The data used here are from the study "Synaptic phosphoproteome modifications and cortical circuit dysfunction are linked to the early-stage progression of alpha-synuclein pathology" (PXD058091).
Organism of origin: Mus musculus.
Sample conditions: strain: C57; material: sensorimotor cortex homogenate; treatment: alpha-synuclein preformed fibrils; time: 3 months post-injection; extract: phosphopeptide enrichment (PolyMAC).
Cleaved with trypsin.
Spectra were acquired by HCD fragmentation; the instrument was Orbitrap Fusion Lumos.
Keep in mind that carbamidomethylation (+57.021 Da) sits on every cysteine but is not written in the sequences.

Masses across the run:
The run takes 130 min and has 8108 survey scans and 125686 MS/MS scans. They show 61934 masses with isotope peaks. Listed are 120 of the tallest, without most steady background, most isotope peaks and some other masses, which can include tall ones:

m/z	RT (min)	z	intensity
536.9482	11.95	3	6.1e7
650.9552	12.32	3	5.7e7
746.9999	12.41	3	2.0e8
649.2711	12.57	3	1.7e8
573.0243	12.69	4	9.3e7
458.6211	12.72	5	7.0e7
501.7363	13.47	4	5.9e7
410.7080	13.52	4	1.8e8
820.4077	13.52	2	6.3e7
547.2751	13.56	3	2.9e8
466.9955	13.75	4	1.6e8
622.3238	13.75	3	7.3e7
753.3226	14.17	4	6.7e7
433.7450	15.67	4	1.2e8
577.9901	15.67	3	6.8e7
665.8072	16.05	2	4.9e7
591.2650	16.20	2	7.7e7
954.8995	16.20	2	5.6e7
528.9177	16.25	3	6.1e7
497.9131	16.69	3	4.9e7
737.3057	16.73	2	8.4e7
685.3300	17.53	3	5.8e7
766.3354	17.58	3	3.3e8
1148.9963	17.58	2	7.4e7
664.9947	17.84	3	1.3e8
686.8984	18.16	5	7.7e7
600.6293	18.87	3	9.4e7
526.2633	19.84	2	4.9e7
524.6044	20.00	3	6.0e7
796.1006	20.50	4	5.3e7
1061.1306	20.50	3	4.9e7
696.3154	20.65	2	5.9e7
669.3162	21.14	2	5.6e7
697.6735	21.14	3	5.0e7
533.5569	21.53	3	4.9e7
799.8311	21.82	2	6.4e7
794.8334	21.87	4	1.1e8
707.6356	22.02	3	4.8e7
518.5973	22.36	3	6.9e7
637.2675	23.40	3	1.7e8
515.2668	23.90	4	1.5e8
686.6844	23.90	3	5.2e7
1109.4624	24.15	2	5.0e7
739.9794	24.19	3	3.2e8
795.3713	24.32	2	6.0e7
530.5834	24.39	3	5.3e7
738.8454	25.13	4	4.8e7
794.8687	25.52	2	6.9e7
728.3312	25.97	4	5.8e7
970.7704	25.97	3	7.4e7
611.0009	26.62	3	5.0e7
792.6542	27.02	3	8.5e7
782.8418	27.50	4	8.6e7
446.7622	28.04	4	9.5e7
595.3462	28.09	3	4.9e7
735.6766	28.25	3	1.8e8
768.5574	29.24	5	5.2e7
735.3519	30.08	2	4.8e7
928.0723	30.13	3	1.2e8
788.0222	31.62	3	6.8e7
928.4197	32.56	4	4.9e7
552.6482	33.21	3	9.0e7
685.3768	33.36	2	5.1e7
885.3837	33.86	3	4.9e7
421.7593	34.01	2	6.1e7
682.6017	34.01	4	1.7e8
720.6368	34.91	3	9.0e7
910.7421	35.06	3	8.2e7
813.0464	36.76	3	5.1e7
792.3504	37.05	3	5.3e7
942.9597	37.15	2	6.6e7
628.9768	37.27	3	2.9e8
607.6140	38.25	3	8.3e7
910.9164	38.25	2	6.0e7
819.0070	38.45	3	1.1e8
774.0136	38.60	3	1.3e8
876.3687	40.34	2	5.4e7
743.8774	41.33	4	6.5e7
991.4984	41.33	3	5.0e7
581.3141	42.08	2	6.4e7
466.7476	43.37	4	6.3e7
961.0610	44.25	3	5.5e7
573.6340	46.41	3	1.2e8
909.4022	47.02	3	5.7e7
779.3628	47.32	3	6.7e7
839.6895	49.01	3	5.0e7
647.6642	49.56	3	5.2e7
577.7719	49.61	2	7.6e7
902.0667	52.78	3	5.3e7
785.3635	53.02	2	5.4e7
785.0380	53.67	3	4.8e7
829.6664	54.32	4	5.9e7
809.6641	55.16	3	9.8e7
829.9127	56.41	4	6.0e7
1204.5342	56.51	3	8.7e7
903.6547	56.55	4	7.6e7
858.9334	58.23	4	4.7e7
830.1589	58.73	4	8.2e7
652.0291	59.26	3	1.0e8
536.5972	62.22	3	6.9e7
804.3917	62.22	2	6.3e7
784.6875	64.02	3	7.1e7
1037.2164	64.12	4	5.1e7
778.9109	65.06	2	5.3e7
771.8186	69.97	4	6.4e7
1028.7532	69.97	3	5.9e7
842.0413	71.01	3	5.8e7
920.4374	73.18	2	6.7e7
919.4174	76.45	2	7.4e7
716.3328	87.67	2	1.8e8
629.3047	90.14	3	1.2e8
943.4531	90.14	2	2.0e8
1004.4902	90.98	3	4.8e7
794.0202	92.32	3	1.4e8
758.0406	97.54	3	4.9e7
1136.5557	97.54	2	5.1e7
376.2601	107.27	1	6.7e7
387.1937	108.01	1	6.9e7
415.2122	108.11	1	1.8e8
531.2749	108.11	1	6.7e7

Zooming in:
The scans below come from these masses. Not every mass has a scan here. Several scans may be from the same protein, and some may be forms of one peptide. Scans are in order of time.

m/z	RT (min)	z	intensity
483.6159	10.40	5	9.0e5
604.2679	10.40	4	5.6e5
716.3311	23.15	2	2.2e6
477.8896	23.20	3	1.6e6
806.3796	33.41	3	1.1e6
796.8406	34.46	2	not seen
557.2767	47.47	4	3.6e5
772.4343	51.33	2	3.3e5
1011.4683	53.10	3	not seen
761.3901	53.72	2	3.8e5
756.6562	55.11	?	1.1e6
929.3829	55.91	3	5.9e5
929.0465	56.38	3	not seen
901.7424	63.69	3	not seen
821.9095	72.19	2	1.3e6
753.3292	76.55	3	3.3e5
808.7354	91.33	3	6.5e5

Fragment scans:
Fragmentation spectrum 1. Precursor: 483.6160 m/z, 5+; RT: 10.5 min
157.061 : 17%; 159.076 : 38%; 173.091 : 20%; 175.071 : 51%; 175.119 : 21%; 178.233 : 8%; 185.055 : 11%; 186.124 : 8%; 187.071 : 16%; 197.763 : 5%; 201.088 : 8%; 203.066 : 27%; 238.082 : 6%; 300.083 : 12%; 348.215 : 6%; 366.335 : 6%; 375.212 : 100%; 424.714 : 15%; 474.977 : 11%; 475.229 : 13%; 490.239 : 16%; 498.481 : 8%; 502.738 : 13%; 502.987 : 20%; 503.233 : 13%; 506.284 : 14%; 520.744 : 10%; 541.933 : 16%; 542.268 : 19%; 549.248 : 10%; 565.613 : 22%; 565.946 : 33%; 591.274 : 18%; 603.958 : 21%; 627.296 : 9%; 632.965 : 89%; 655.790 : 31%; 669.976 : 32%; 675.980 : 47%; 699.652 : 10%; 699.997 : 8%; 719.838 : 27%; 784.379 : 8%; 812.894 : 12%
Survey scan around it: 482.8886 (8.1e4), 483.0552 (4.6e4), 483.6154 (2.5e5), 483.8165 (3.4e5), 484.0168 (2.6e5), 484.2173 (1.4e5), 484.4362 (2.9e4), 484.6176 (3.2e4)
Explained peaks:
mz,ion
175.119,y1+ +R
506.284,y4+ +PPH
375.212,y6++ +SR
490.239,y8++ +DD
591.274,y10++ +SD
655.790,y11++ +E
719.838,y12++ +K
541.933,y14+++ +GK
565.613,y15+++ +A
603.958,y16+++ +D
632.965,y17+++ +S
675.980,y18+++ +E
699.652,y19+++ +A
203.066,b2+ +DS
185.055,b2-H2O+
300.083,b3-H2O+
175.071,a2+
159.076,internal-DA-CO
173.091,internal-AE-CO
186.124,internal-GK
187.071,internal-DA
201.088,internal-AE
542.268,y14+++ 13C
565.946,y15+++ 13C
Top hit: DSDAESDAGKKESDDDSRPPHR (near certain, 99%)
Source protein: Microtubule cross-linking factor 3 (Mtcl3, Q6NZL0)

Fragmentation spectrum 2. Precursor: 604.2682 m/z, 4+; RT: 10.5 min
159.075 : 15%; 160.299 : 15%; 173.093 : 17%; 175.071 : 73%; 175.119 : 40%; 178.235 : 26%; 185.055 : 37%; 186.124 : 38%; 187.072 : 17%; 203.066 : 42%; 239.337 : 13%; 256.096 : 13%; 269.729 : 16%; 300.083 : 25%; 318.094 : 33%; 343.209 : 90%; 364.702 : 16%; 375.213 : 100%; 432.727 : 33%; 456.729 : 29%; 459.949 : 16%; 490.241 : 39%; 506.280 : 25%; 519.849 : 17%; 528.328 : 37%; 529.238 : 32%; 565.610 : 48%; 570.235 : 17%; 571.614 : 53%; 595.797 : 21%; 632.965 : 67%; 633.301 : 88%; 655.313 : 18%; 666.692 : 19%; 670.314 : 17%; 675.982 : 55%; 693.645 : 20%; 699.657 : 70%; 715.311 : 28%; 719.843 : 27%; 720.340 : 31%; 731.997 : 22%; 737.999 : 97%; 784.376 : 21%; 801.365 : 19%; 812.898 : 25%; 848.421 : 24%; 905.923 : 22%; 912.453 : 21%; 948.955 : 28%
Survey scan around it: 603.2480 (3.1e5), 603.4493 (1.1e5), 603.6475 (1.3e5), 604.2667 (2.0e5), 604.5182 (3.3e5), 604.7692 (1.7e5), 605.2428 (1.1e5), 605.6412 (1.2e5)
The same neutral mass as scan 1, in a different charge state and at about the same time. Recurring here: scan 1's y4+, y6++, y8++, y12++, y15+++, y17+++, y18+++ and y19+++.
Explained peaks:
mz,ion
175.119,y1+ +R
506.280,y4+ +PPH
375.213,y6++ +SR
432.727,y7++ +D
490.241,y8++ +D
719.843,y12++
565.610,y15+++ +AGK
948.955,y17++ +SD
632.965,y17+++
675.982,y18+++ +E
699.657,y19+++ +A
737.999,y20+++ +D
203.066,b2+ +DS
318.094,b3+ +D
185.055,b2-H2O+
300.083,b3-H2O+
175.071,a2+
159.075,internal-DA-CO
186.124,internal-GK
187.072,internal-DA
633.301,y17+++ 13C
720.340,y12++ 13C
Top hit: DSDAESDAGKKESDDDSRPPHR (near certain, 99%)
Source protein: Microtubule cross-linking factor 3 (Mtcl3, Q6NZL0)

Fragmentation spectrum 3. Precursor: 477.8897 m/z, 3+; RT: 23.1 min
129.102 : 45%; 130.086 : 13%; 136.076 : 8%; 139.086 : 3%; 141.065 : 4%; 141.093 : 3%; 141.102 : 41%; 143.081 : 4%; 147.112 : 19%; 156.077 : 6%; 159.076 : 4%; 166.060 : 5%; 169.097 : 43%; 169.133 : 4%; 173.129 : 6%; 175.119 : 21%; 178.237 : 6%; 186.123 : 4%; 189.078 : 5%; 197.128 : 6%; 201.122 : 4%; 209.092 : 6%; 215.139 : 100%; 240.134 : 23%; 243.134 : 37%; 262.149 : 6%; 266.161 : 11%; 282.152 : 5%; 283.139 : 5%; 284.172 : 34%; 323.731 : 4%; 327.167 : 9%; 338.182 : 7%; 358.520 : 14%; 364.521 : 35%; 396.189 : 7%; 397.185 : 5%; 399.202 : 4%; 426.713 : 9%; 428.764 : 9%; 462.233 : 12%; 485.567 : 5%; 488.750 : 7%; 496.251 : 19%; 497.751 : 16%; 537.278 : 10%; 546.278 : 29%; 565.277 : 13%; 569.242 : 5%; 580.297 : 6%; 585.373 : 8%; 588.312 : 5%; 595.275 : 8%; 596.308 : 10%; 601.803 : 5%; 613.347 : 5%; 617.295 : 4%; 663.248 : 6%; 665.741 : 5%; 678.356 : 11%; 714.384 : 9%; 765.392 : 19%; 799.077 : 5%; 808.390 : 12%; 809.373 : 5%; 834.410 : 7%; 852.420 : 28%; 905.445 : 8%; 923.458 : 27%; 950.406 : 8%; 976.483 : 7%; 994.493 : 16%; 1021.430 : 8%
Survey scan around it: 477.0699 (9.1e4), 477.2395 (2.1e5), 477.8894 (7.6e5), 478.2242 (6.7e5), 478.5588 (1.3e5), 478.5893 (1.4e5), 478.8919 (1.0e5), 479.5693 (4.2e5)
Explained peaks:
mz,ion
147.112,y1+ +K
284.172,y2+ +H
399.202,y3+ +D
496.251,y4+ +P
663.248,y5+ +S[+79.9663]
950.406,y8+ +SSL
1021.430,y9+ +A
595.275,y11++ +PA
243.134,b2+ +LE
129.102,y1-H2O+
130.086,y1-NH3+
266.161,y2-H2O+
565.277,y5-H3PO4+
283.139,y5-H3PO4++
678.356,y6-H3PO4+
765.392,y7-H3PO4+
852.420,y8-H3PO4+
426.713,y8-H3PO4++
923.458,y9-H3PO4+
462.233,y9-H3PO4++
994.493,y10-H3PO4+
497.751,y10-H3PO4++
546.278,y11-H3PO4++
215.139,a2+
141.065,internal-AS-H2O
141.102,internal-PA-CO
143.081,internal-AA
159.076,internal-AS
169.097,internal-PA
173.129,internal-SL-CO
201.122,internal-SL
240.134,internal-PAA
327.167,internal-PAAS
Top hit: LEPAASSLS[+79.9663]PDHK (near certain, 99%)
Source protein: PALM2-AKAP2 fusion protein (Pakap, O54931)

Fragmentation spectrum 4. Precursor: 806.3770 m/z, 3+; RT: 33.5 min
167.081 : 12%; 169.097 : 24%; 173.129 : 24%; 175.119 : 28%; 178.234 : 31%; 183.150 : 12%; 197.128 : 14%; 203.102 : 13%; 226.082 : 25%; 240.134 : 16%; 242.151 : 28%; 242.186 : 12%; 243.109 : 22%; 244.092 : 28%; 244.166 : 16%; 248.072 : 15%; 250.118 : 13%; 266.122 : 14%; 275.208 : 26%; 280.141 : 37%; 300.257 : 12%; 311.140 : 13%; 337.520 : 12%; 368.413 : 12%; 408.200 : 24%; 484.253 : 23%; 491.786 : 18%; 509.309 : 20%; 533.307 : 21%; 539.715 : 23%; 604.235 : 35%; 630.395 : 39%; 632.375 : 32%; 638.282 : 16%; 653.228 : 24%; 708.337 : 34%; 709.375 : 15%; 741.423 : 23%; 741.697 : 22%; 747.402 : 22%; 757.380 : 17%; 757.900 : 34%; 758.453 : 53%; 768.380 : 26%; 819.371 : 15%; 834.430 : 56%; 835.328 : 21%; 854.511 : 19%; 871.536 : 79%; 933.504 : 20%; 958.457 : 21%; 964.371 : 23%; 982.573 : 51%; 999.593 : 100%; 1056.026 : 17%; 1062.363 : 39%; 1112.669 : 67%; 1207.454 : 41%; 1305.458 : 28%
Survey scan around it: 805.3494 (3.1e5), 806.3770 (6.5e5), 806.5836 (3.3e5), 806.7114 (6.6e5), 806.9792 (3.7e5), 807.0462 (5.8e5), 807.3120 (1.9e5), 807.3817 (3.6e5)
Explained peaks:
mz,ion
275.208,y2+ +KK
630.395,y5+ +NQL
758.453,y6+ +Q
871.536,y7+ +I
999.593,y8+ +Q
1112.669,y9+ +I
280.141,b3+ +AAH
408.200,b4+ +Q
1062.363,b9+
653.228,b11++ +NE
741.423,y6-NH3+
854.511,y7-NH3+
982.573,y8-NH3+
491.786,y8-NH3++
835.328,b8-H3PO4+
964.371,b9-H3PO4+
539.715,b10-H3PO4++
1207.454,b11-H3PO4+
604.235,b11-H3PO4++
226.082,internal-NE-H2O
242.151,internal-IQ
242.186,internal-LK
243.109,internal-QN
244.092,internal-NE
484.253,internal-QIQN
Top hit: AAHQES[+79.9663]DNENEIQIQNQLKK (near certain, 99%)
Source protein: Zinc finger MYM-type protein 4 (Zmym4, A2A791)

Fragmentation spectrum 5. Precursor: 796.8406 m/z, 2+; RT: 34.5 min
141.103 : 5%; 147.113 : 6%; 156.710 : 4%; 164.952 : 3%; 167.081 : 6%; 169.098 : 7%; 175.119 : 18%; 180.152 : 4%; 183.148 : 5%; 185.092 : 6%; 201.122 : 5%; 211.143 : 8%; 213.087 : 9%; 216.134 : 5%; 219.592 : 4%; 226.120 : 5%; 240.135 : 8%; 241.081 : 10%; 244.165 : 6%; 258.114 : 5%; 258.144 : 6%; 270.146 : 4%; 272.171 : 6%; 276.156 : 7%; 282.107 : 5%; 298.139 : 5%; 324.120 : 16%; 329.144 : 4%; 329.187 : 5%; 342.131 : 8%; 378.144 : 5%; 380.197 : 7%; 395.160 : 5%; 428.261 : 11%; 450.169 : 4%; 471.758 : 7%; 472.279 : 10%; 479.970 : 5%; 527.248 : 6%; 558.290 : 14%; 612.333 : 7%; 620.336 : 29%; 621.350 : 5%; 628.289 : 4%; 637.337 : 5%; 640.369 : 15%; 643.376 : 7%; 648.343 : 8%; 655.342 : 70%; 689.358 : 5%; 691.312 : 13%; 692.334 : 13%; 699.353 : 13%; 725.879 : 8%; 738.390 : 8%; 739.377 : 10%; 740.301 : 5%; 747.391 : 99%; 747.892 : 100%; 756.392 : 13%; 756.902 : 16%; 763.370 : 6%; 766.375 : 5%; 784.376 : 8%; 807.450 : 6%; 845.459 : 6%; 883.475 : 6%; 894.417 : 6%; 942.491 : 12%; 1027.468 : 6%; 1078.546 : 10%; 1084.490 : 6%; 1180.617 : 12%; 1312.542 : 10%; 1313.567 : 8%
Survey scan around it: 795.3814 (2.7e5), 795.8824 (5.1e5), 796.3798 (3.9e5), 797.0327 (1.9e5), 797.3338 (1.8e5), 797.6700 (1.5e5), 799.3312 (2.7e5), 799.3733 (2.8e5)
Explained peaks:
mz,ion
147.113,y1+ +K
276.156,y2+ +E
558.290,y5+ +PGQ
655.342,y6+ +P
784.376,y7+ +E
1027.468,y9+ +DQ
1084.490,y10+ +G
740.301,y13++ +PS[+79.9663]M
211.143,b2+ +LP
378.144,b3+ +S[+79.9663]
258.144,y2-H2O+
637.337,y6-H2O+
766.375,y7-H2O+
691.312,y13-H3PO4++
183.148,a2+
Top hit: LPS[+79.9663]MGDQEPPGQEK (near certain, 99%)
Source protein: Cystine/glutamate transporter (Slc7a11, Q9WTR6)

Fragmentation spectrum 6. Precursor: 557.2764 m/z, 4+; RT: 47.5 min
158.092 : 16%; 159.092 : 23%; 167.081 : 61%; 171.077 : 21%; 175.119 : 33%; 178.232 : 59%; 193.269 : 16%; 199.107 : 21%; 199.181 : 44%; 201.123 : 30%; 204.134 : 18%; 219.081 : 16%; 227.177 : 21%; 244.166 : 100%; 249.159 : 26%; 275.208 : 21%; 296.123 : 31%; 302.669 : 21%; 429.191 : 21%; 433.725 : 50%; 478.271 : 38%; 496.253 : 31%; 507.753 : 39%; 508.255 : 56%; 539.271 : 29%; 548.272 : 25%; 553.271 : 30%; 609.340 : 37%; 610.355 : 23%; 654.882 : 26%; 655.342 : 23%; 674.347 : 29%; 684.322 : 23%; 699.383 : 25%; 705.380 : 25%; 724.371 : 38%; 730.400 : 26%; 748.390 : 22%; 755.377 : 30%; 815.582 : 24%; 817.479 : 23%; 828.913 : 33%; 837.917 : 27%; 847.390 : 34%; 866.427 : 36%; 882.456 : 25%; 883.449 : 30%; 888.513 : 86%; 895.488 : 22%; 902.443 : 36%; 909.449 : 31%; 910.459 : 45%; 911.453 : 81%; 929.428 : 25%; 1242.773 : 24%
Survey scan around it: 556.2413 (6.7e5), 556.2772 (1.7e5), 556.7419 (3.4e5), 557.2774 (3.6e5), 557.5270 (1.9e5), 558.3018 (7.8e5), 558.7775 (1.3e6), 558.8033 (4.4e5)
Explained peaks: -
Top hit: no confident match

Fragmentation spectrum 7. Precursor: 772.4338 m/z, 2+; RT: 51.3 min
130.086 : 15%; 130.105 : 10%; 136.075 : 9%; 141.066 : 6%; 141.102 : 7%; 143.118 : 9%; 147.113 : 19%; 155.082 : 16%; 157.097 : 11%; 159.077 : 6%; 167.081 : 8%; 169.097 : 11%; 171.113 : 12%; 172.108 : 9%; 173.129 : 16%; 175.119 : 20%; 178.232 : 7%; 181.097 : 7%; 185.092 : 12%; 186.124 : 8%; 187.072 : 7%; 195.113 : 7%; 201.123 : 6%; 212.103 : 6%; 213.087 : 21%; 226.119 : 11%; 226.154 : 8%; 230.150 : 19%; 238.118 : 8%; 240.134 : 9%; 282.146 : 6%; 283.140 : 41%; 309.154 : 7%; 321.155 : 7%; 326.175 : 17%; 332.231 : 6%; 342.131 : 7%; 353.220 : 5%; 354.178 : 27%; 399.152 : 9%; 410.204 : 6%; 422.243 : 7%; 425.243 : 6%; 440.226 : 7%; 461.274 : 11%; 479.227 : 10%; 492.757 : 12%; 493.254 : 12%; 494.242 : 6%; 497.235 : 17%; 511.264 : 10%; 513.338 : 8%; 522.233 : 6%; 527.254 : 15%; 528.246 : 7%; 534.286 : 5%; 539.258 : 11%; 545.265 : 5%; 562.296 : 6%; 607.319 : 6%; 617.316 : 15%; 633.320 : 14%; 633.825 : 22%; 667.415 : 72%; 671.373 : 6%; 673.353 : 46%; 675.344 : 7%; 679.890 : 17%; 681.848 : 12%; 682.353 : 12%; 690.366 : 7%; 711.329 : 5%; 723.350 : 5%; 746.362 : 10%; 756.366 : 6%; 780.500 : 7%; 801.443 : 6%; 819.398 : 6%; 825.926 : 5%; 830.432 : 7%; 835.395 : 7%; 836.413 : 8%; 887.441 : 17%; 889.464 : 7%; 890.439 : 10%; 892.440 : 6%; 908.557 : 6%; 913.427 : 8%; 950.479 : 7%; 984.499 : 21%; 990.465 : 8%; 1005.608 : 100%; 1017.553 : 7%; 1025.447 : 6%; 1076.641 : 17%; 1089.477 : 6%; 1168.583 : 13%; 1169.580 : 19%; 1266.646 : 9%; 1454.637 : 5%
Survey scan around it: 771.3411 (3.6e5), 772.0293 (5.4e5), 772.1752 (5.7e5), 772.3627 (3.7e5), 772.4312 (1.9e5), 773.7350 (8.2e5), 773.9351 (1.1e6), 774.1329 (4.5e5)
Explained peaks:
mz,ion
147.113,y1+ +K
513.338,y5+
667.415,y7+ +PG
780.500,y8+ +L
908.557,y10+ +GA
1005.608,y11+ +P
1076.641,y12+ +A
679.890,y15++ +PGQ
283.140,b4+
539.258,b7+ +GQA
130.086,y1-NH3+
671.373,y15-NH3++
522.233,b7-NH3+
746.362,b10-H2O+
1168.583,b15-NH3+
511.264,a7+
212.103,internal-GPG
226.119,internal-GAP
309.154,internal-PGPG
354.178,internal-APGQ
422.243,internal-PGPGL
1169.580,b15-NH3+ 13C
Top hit: GGAPGQAPGALPGPGLVK (near certain, 99%)
Source protein: Dynactin subunit 1 (Dctn1, O08788)

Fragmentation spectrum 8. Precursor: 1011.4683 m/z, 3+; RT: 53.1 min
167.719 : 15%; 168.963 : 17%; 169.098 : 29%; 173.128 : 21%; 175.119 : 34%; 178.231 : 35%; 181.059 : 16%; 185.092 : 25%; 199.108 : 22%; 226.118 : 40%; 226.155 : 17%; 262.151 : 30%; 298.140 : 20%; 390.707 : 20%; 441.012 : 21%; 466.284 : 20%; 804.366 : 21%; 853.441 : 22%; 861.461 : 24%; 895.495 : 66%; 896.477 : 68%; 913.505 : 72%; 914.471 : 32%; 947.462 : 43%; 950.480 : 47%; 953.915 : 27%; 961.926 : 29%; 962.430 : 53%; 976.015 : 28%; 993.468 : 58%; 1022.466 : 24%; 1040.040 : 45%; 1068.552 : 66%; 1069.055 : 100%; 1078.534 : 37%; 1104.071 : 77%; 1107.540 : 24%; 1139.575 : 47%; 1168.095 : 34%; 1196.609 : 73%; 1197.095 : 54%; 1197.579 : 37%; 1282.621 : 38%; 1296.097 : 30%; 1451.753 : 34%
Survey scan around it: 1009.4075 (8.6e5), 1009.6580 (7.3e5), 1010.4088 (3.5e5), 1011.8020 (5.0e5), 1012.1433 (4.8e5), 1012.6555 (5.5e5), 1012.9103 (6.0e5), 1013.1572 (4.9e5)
Explained peaks:
mz,ion
175.119,y1+ +R
1451.753,y15+
861.461,y18++ +GGR
976.015,y21++ +GTA
1040.040,y23++ +GA
1068.552,y24++ +G
1104.071,y25++ +A
1139.575,y26++ +A
1168.095,y27++ +G
1196.609,y28++ +G
1282.621,y30++ +GD
1069.055,y24++ 13C
Top hit: TAS[+79.9663]EGDGGAAGGAGTAGGRPMSVAGSPLSPGPVR (toss-up, 50%); else T[+79.9663]ASEGDGGAAGGAGTAGGRPMSVAGSPLSPGPVR (toss-up, 40%)
Source protein: Insulin receptor substrate 2 (Irs2, P81122)

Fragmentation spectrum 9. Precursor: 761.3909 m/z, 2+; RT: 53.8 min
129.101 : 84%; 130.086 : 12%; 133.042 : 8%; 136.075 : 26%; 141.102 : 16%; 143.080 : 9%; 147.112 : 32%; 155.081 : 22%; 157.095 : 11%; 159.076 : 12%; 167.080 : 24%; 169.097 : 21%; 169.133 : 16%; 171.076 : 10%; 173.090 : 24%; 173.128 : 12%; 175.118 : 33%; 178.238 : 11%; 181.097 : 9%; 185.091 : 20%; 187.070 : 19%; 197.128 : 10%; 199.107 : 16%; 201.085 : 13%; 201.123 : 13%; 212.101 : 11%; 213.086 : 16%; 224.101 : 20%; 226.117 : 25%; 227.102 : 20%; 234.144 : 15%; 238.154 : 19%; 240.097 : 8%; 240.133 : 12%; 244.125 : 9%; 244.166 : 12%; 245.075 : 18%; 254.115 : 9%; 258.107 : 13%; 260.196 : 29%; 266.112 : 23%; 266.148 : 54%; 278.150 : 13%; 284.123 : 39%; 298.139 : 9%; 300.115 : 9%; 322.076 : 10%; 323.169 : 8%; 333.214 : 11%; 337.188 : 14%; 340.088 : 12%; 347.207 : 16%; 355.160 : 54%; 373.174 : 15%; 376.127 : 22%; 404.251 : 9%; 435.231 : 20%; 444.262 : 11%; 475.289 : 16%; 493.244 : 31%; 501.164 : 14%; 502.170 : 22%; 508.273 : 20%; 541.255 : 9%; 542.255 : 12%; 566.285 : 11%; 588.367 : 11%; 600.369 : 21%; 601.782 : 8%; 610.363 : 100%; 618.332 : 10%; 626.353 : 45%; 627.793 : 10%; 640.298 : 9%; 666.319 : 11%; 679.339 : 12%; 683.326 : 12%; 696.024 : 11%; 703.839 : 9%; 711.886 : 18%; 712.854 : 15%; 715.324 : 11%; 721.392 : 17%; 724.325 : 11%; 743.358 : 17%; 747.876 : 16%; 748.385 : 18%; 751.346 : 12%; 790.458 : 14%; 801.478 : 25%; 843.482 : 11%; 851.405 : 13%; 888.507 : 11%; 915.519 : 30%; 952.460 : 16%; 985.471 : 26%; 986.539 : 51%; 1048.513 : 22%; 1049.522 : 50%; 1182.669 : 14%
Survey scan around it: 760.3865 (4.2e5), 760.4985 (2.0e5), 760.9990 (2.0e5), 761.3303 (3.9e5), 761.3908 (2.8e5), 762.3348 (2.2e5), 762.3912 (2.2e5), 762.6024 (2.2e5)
Explained peaks:
mz,ion
147.112,y1+ +K
234.144,y2+ +S
333.214,y3+ +V
404.251,y4+ +A
475.289,y5+ +A
588.367,y6+ +L
801.478,y9+ +GGV
915.519,y10+ +N
1182.669,y13+ +PVA
173.090,b2+ +AT
340.088,b3+ +S[+79.9663]
129.101,y1-H2O+
130.086,y1-NH3+
626.353,y14-H3PO4++
155.081,b2-H2O+
322.076,b3-H2O+
Top hit: ATS[+79.9663]PVANGGVLAAVSK (near certain, 99%)
Source protein: Protein KTI12 homolog (Kti12, Q9D1R2)

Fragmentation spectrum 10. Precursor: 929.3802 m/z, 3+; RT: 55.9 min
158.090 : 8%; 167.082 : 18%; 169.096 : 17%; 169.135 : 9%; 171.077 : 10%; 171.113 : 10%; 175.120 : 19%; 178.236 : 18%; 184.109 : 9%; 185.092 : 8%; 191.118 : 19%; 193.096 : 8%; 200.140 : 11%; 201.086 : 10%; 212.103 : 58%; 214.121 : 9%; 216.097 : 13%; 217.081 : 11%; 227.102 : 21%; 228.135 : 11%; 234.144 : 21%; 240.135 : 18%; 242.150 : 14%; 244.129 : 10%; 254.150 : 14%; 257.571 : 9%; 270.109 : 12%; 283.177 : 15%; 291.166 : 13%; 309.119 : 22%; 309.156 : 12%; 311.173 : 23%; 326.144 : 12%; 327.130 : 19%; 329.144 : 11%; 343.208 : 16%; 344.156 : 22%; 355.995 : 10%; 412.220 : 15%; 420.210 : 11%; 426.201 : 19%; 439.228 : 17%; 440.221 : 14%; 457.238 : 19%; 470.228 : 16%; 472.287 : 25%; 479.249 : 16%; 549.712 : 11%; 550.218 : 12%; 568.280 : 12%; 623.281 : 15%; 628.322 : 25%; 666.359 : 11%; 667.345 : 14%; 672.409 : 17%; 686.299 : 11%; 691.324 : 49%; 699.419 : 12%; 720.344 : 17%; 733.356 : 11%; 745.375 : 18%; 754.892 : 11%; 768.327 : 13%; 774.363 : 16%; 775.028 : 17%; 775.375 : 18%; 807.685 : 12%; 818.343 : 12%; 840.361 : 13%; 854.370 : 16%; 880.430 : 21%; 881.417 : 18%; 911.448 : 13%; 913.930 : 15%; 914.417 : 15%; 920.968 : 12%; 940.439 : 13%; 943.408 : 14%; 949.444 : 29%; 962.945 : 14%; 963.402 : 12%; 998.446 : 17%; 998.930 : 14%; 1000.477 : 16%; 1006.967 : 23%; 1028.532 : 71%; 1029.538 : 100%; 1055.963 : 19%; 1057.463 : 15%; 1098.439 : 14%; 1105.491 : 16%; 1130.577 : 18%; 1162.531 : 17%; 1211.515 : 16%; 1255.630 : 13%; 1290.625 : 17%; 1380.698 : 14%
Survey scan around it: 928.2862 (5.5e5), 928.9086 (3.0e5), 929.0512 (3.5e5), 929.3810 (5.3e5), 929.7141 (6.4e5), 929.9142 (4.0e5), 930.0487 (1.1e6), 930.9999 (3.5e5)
Explained peaks:
mz,ion
234.144,y2+ +SK
479.249,y5+ +SSA
691.324,y7+ +PD
1098.439,y10+ +PET[+79.9663]
549.712,y10++
216.097,b2+ +QS
344.156,b3+ +Q
457.238,b4+ +I
774.363,y8-H3PO4+
1000.477,y10-H3PO4+
326.144,b3-H2O+
327.130,b3-NH3+
439.228,b4-H2O+
440.221,b4-NH3+
568.280,b5-NH3+
666.359,b6-H2O+
667.345,b6-NH3+
550.218,y10++ 13C
Top hit: QSQIQVFEDGADTTS[+79.9663]PET[+79.9663]PDSSASK with an M+1 precursor (likely, 65%); else QSQIQVFEDGADTT[+79.9663]SPET[+79.9663]PDSSASK with an M+1 precursor (long shot, 15%); else QSQIQVFEDGADT[+79.9663]TSPET[+79.9663]PDSSASK with an M+1 precursor (long shot, 10%)
Source protein: Dynactin subunit 1 (Dctn1, O08788)

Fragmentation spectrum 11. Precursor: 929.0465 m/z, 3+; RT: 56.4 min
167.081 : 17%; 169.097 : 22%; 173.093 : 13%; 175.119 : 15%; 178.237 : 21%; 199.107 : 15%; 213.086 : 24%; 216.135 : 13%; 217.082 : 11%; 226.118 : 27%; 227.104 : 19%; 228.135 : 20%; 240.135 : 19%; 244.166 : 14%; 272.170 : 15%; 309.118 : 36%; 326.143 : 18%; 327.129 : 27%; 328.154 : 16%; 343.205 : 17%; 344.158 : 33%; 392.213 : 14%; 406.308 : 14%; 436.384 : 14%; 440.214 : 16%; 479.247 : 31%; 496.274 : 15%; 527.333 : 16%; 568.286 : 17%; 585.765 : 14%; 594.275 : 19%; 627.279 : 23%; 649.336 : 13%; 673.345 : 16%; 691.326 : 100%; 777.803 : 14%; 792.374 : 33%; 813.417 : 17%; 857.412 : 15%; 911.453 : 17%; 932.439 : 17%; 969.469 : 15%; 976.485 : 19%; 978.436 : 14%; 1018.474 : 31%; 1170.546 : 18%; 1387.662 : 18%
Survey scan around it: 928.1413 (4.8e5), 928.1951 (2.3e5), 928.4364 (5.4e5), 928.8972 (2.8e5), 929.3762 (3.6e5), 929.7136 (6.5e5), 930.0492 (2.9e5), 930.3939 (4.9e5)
Explained peaks:
mz,ion
392.213,y4+
479.247,y5+ +S
594.275,y6+ +D
691.326,y7+ +P
792.374,y8+ +T
1018.474,y10+ +PE
344.158,b3+ +QSQ
216.135,y2-H2O+
326.143,b3-H2O+
327.129,b3-NH3+
440.214,b4-NH3+
813.417,b7-H2O+
Top hit: QSQIQVFEDGADTT[+79.9663]S[+79.9663]PETPDSSASK (toss-up, 45%); else QSQIQVFEDGADT[+79.9663]TS[+79.9663]PETPDSSASK (toss-up, 40%); else QSQIQVFEDGADT[+79.9663]T[+79.9663]SPETPDSSASK (long shot, 5%)
Source protein: Dynactin subunit 1 (Dctn1, O08788)

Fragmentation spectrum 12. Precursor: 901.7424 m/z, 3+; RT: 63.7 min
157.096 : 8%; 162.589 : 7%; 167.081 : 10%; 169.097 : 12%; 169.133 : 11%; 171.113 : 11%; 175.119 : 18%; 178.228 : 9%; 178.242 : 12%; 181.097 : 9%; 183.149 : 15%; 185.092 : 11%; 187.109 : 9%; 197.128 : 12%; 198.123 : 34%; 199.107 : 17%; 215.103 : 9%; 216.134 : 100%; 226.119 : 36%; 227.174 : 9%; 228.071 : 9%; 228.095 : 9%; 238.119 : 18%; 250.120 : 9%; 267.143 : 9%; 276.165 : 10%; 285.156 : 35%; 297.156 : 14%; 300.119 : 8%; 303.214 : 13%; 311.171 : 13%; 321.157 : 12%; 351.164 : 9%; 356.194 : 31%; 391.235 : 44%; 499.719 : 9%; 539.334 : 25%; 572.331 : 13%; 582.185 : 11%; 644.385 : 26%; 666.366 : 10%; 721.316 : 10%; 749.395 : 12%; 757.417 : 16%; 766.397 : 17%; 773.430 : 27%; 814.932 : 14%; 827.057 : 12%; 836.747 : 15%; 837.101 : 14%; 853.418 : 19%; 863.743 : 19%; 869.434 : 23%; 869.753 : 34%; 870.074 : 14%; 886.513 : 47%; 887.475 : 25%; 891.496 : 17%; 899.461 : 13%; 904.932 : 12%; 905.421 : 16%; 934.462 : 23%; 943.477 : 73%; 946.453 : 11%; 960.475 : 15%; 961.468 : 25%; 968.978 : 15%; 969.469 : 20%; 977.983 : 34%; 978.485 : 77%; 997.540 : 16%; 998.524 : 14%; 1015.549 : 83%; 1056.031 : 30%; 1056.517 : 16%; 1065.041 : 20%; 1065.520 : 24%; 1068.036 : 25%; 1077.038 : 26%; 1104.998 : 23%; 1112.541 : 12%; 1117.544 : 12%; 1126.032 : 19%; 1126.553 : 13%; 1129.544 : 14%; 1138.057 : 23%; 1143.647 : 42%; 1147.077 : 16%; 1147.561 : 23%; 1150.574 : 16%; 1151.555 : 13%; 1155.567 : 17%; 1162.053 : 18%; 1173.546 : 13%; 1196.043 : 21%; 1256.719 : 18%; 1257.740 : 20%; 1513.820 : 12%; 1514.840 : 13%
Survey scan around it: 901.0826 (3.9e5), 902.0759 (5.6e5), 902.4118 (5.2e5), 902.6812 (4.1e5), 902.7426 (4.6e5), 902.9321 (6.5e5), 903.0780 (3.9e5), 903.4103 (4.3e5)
Explained peaks: -
Top hit: unidentified

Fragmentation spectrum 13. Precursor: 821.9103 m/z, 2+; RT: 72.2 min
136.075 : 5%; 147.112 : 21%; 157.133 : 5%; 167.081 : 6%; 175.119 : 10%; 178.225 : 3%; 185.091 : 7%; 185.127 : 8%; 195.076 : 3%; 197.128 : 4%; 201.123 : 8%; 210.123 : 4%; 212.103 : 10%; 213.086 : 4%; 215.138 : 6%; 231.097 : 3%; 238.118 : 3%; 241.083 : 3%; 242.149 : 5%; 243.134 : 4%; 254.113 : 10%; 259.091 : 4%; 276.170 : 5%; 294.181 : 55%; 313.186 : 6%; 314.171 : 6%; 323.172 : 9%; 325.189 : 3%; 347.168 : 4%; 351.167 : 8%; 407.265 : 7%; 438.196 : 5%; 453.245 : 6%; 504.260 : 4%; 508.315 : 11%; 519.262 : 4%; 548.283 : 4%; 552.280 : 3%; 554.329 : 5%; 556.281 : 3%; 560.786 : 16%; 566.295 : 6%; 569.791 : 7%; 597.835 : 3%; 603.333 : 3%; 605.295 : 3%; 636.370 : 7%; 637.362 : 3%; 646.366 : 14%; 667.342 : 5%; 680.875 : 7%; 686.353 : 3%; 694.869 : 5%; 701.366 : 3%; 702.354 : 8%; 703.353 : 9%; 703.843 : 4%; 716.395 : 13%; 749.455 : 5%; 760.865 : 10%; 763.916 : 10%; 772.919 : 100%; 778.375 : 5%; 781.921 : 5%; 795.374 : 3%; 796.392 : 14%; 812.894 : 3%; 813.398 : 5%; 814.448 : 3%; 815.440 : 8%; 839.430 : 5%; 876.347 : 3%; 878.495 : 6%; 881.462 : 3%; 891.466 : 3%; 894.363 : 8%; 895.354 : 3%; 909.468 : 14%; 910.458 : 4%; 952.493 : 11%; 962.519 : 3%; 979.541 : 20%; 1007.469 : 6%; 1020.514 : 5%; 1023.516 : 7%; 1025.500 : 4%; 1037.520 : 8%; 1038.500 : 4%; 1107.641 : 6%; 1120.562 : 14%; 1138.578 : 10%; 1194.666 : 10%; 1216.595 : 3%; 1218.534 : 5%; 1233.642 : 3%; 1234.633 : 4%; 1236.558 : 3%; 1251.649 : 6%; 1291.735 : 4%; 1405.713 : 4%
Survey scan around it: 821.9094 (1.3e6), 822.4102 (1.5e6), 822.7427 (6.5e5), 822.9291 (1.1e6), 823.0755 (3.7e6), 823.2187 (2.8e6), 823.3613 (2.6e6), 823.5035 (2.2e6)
Explained peaks:
mz,ion
147.112,y1+ +K
294.181,y2+ +F
407.265,y3+ +I
508.315,y4+ +T
636.370,y5+ +Q
749.455,y6+ +I
878.495,y7+ +E
979.541,y8+ +T
1107.641,y9+ +K
554.329,y9++
1194.666,y10+ +S
597.835,y10++
1291.735,y11+ +P
646.366,y11++
185.091,b2+ +[+42.0106]-AA
894.363,b8+
1236.558,b11+ +IQT
276.170,y2-H2O+
962.519,y8-NH3+
637.362,y11-H2O++
680.875,y12-H3PO4++
716.395,y13-H3PO4++
167.081,b2-H2O+
254.113,b3-H3PO4+
351.167,b4-H3PO4+
438.196,b5-H3PO4+
566.295,b6-H3PO4+
667.342,b7-H3PO4+
796.392,b8-H3PO4+
876.347,b8-H2O+
909.468,b9-H3PO4+
1037.520,b10-H3PO4+
519.262,b10-H3PO4++
1138.578,b11-H3PO4+
1218.534,b11-H2O+
569.791,b11-H3PO4++
1251.649,b12-H3PO4+
772.919,prec-H3PO4++
812.894,prec-H2O++
813.398,prec-NH3++
197.128,internal-TI-H2O
213.086,internal-TE-H2O
215.138,internal-TI
231.097,internal-TE
242.149,internal-IQ
243.134,internal-EI
313.186,internal-PSK
Top hit: [+42.0106]-AAS[+79.9663]PSKTEIQTIFK (near certain, 99%)
Source protein: ADP-ribosylation factor GTPase-activating protein 2 (Arfgap2, Q99K28)

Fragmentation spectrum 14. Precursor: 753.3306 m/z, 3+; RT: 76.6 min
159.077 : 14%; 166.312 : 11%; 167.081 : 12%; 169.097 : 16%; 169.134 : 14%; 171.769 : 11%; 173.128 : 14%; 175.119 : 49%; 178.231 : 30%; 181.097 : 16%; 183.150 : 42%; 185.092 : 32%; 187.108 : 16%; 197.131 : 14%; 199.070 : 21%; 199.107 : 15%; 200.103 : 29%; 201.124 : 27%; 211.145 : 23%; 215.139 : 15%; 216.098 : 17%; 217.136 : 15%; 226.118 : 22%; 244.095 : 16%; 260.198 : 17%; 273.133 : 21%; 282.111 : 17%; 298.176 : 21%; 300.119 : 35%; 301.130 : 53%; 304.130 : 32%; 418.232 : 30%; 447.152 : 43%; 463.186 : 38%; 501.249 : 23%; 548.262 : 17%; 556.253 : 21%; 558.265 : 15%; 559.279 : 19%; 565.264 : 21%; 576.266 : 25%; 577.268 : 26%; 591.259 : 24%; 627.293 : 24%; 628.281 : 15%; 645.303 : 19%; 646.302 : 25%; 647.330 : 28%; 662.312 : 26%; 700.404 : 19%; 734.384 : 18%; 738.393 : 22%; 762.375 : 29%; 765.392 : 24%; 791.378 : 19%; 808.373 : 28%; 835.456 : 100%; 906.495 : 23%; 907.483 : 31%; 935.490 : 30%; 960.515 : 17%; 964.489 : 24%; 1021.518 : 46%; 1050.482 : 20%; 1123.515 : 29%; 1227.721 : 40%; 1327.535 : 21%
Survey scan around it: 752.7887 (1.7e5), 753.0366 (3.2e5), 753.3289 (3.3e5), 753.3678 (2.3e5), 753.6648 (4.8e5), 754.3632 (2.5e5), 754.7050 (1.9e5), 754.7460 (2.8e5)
Explained peaks:
mz,ion
260.198,y2+ +IK
738.393,y6+
835.456,y7+ +P
418.232,y7++
906.495,y8+ +A
1021.518,y9+ +D
301.130,b2+ +HY
501.249,b4+ +TV
558.265,b5+ +G
645.303,b6+ +S
808.373,b7+ +Y
627.293,b6-H2O+
273.133,a2+
282.111,internal-PSD-H2O
300.119,internal-PSD
463.186,internal-PSDY
576.266,internal-PSDYI
Top hit: HYTVGSYDS[+79.9663]FDAPSDYIIK (likely, 80%); else HYTVGSY[+79.9663]DSFDAPSDYIIK (long shot, 15%)
Source protein: a variant or close relative of SH3 and multiple ankyrin repeat domains protein 1 (Shank1, D3YZU1)

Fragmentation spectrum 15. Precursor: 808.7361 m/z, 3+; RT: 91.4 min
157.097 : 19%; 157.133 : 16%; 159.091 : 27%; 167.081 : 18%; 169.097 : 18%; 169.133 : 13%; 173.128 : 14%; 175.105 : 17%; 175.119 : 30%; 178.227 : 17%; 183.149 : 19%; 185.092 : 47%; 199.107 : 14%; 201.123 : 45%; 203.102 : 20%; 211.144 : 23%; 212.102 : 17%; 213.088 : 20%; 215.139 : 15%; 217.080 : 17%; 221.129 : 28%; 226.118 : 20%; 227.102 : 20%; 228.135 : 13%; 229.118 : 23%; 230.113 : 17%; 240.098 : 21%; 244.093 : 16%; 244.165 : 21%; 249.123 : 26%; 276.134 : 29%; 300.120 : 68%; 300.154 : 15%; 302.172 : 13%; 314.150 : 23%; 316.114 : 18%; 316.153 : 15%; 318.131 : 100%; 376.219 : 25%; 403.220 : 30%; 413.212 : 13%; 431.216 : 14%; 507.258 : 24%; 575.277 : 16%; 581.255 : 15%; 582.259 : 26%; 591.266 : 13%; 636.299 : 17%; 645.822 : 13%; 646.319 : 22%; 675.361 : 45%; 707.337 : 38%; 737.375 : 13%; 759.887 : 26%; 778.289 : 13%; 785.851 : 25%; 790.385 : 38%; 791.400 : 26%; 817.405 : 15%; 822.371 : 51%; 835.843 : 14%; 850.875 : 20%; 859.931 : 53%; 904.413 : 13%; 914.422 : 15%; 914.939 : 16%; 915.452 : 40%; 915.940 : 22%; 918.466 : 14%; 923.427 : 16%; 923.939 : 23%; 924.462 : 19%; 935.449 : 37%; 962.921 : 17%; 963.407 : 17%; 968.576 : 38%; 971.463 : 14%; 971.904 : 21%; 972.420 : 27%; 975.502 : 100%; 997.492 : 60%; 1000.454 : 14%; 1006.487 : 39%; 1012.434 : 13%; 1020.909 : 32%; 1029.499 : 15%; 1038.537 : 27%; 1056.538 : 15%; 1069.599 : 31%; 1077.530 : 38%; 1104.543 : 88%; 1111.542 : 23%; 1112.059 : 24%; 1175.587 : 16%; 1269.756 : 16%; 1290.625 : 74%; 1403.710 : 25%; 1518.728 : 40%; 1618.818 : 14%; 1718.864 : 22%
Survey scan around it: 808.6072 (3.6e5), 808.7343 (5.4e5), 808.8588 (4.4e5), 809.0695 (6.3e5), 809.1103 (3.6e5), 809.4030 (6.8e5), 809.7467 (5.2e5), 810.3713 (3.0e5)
Explained peaks:
mz,ion
175.119,y1+ +R
675.361,y6+
790.385,y7+ +D
918.466,y8+ +K
975.502,y9+ +G
1104.543,y10+ +E
1290.625,y11+ +W
645.822,y11++
1403.710,y12+ +L
1518.728,y13+ +D
759.887,y13++
1718.864,y15+ +TV
859.931,y15++
997.492,y17++ +FQ
1111.542,y19++ +DI
203.102,b2+ +TT
318.131,b3+ +D
431.216,b4+ +I
914.939,y16-H2O++
915.452,y16-NH3++
185.092,b2-H2O+
300.120,b3-H2O+
175.105,a2+
403.220,a4+
316.153,internal-TVD
159.091,immonium W
Top hit: TTDIFQTVDLWEGKDMAAVQR (near certain, 99%)
Source protein: Transgelin-3 (Tagln3, Q9R1Q8)

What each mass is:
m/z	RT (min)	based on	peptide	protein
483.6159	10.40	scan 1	DSDAESDAGKKESDDDSRPPHR	Mtcl3
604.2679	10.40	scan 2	DSDAESDAGKKESDDDSRPPHR	Mtcl3
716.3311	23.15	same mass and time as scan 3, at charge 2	LEPAASSLS[+79.9663]PDHK	Pakap
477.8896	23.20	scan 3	LEPAASSLS[+79.9663]PDHK	Pakap
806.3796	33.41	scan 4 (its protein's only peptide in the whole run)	AAHQES[+79.9663]DNENEIQIQNQLKK	Zmym4 (rests on one peptide)
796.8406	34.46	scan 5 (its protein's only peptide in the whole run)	LPS[+79.9663]MGDQEPPGQEK	Slc7a11 (rests on one peptide)
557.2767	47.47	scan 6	unknown	-
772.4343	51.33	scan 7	GGAPGQAPGALPGPGLVK	Dctn1
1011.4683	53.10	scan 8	TAS[+79.9663]EGDGGAAGGAGTAGGRPMSVAGSPLSPGPVR (site uncertain)	Irs2
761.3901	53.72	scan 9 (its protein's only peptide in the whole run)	ATS[+79.9663]PVANGGVLAAVSK	Kti12 (rests on one peptide)
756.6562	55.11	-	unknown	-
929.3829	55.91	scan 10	QSQIQVFEDGADTTS[+79.9663]PET[+79.9663]PDSSASK with an M+1 precursor (site uncertain)	Dctn1
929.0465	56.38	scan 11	QSQIQVFEDGADTT[+79.9663]S[+79.9663]PETPDSSASK (site uncertain)	Dctn1
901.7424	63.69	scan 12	unknown	-
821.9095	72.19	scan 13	[+42.0106]-AAS[+79.9663]PSKTEIQTIFK	Arfgap2
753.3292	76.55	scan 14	HYTVGSYDS[+79.9663]FDAPSDYIIK (site uncertain)	a variant or close relative of Shank1
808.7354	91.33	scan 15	TTDIFQTVDLWEGKDMAAVQR	Tagln3

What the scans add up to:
- Scans 7, 10 and 11: 2 peptides of Dynactin subunit 1 (Dctn1, O08788). These scans cover residues 91-115 and 1071-1088 of its 1281 residues.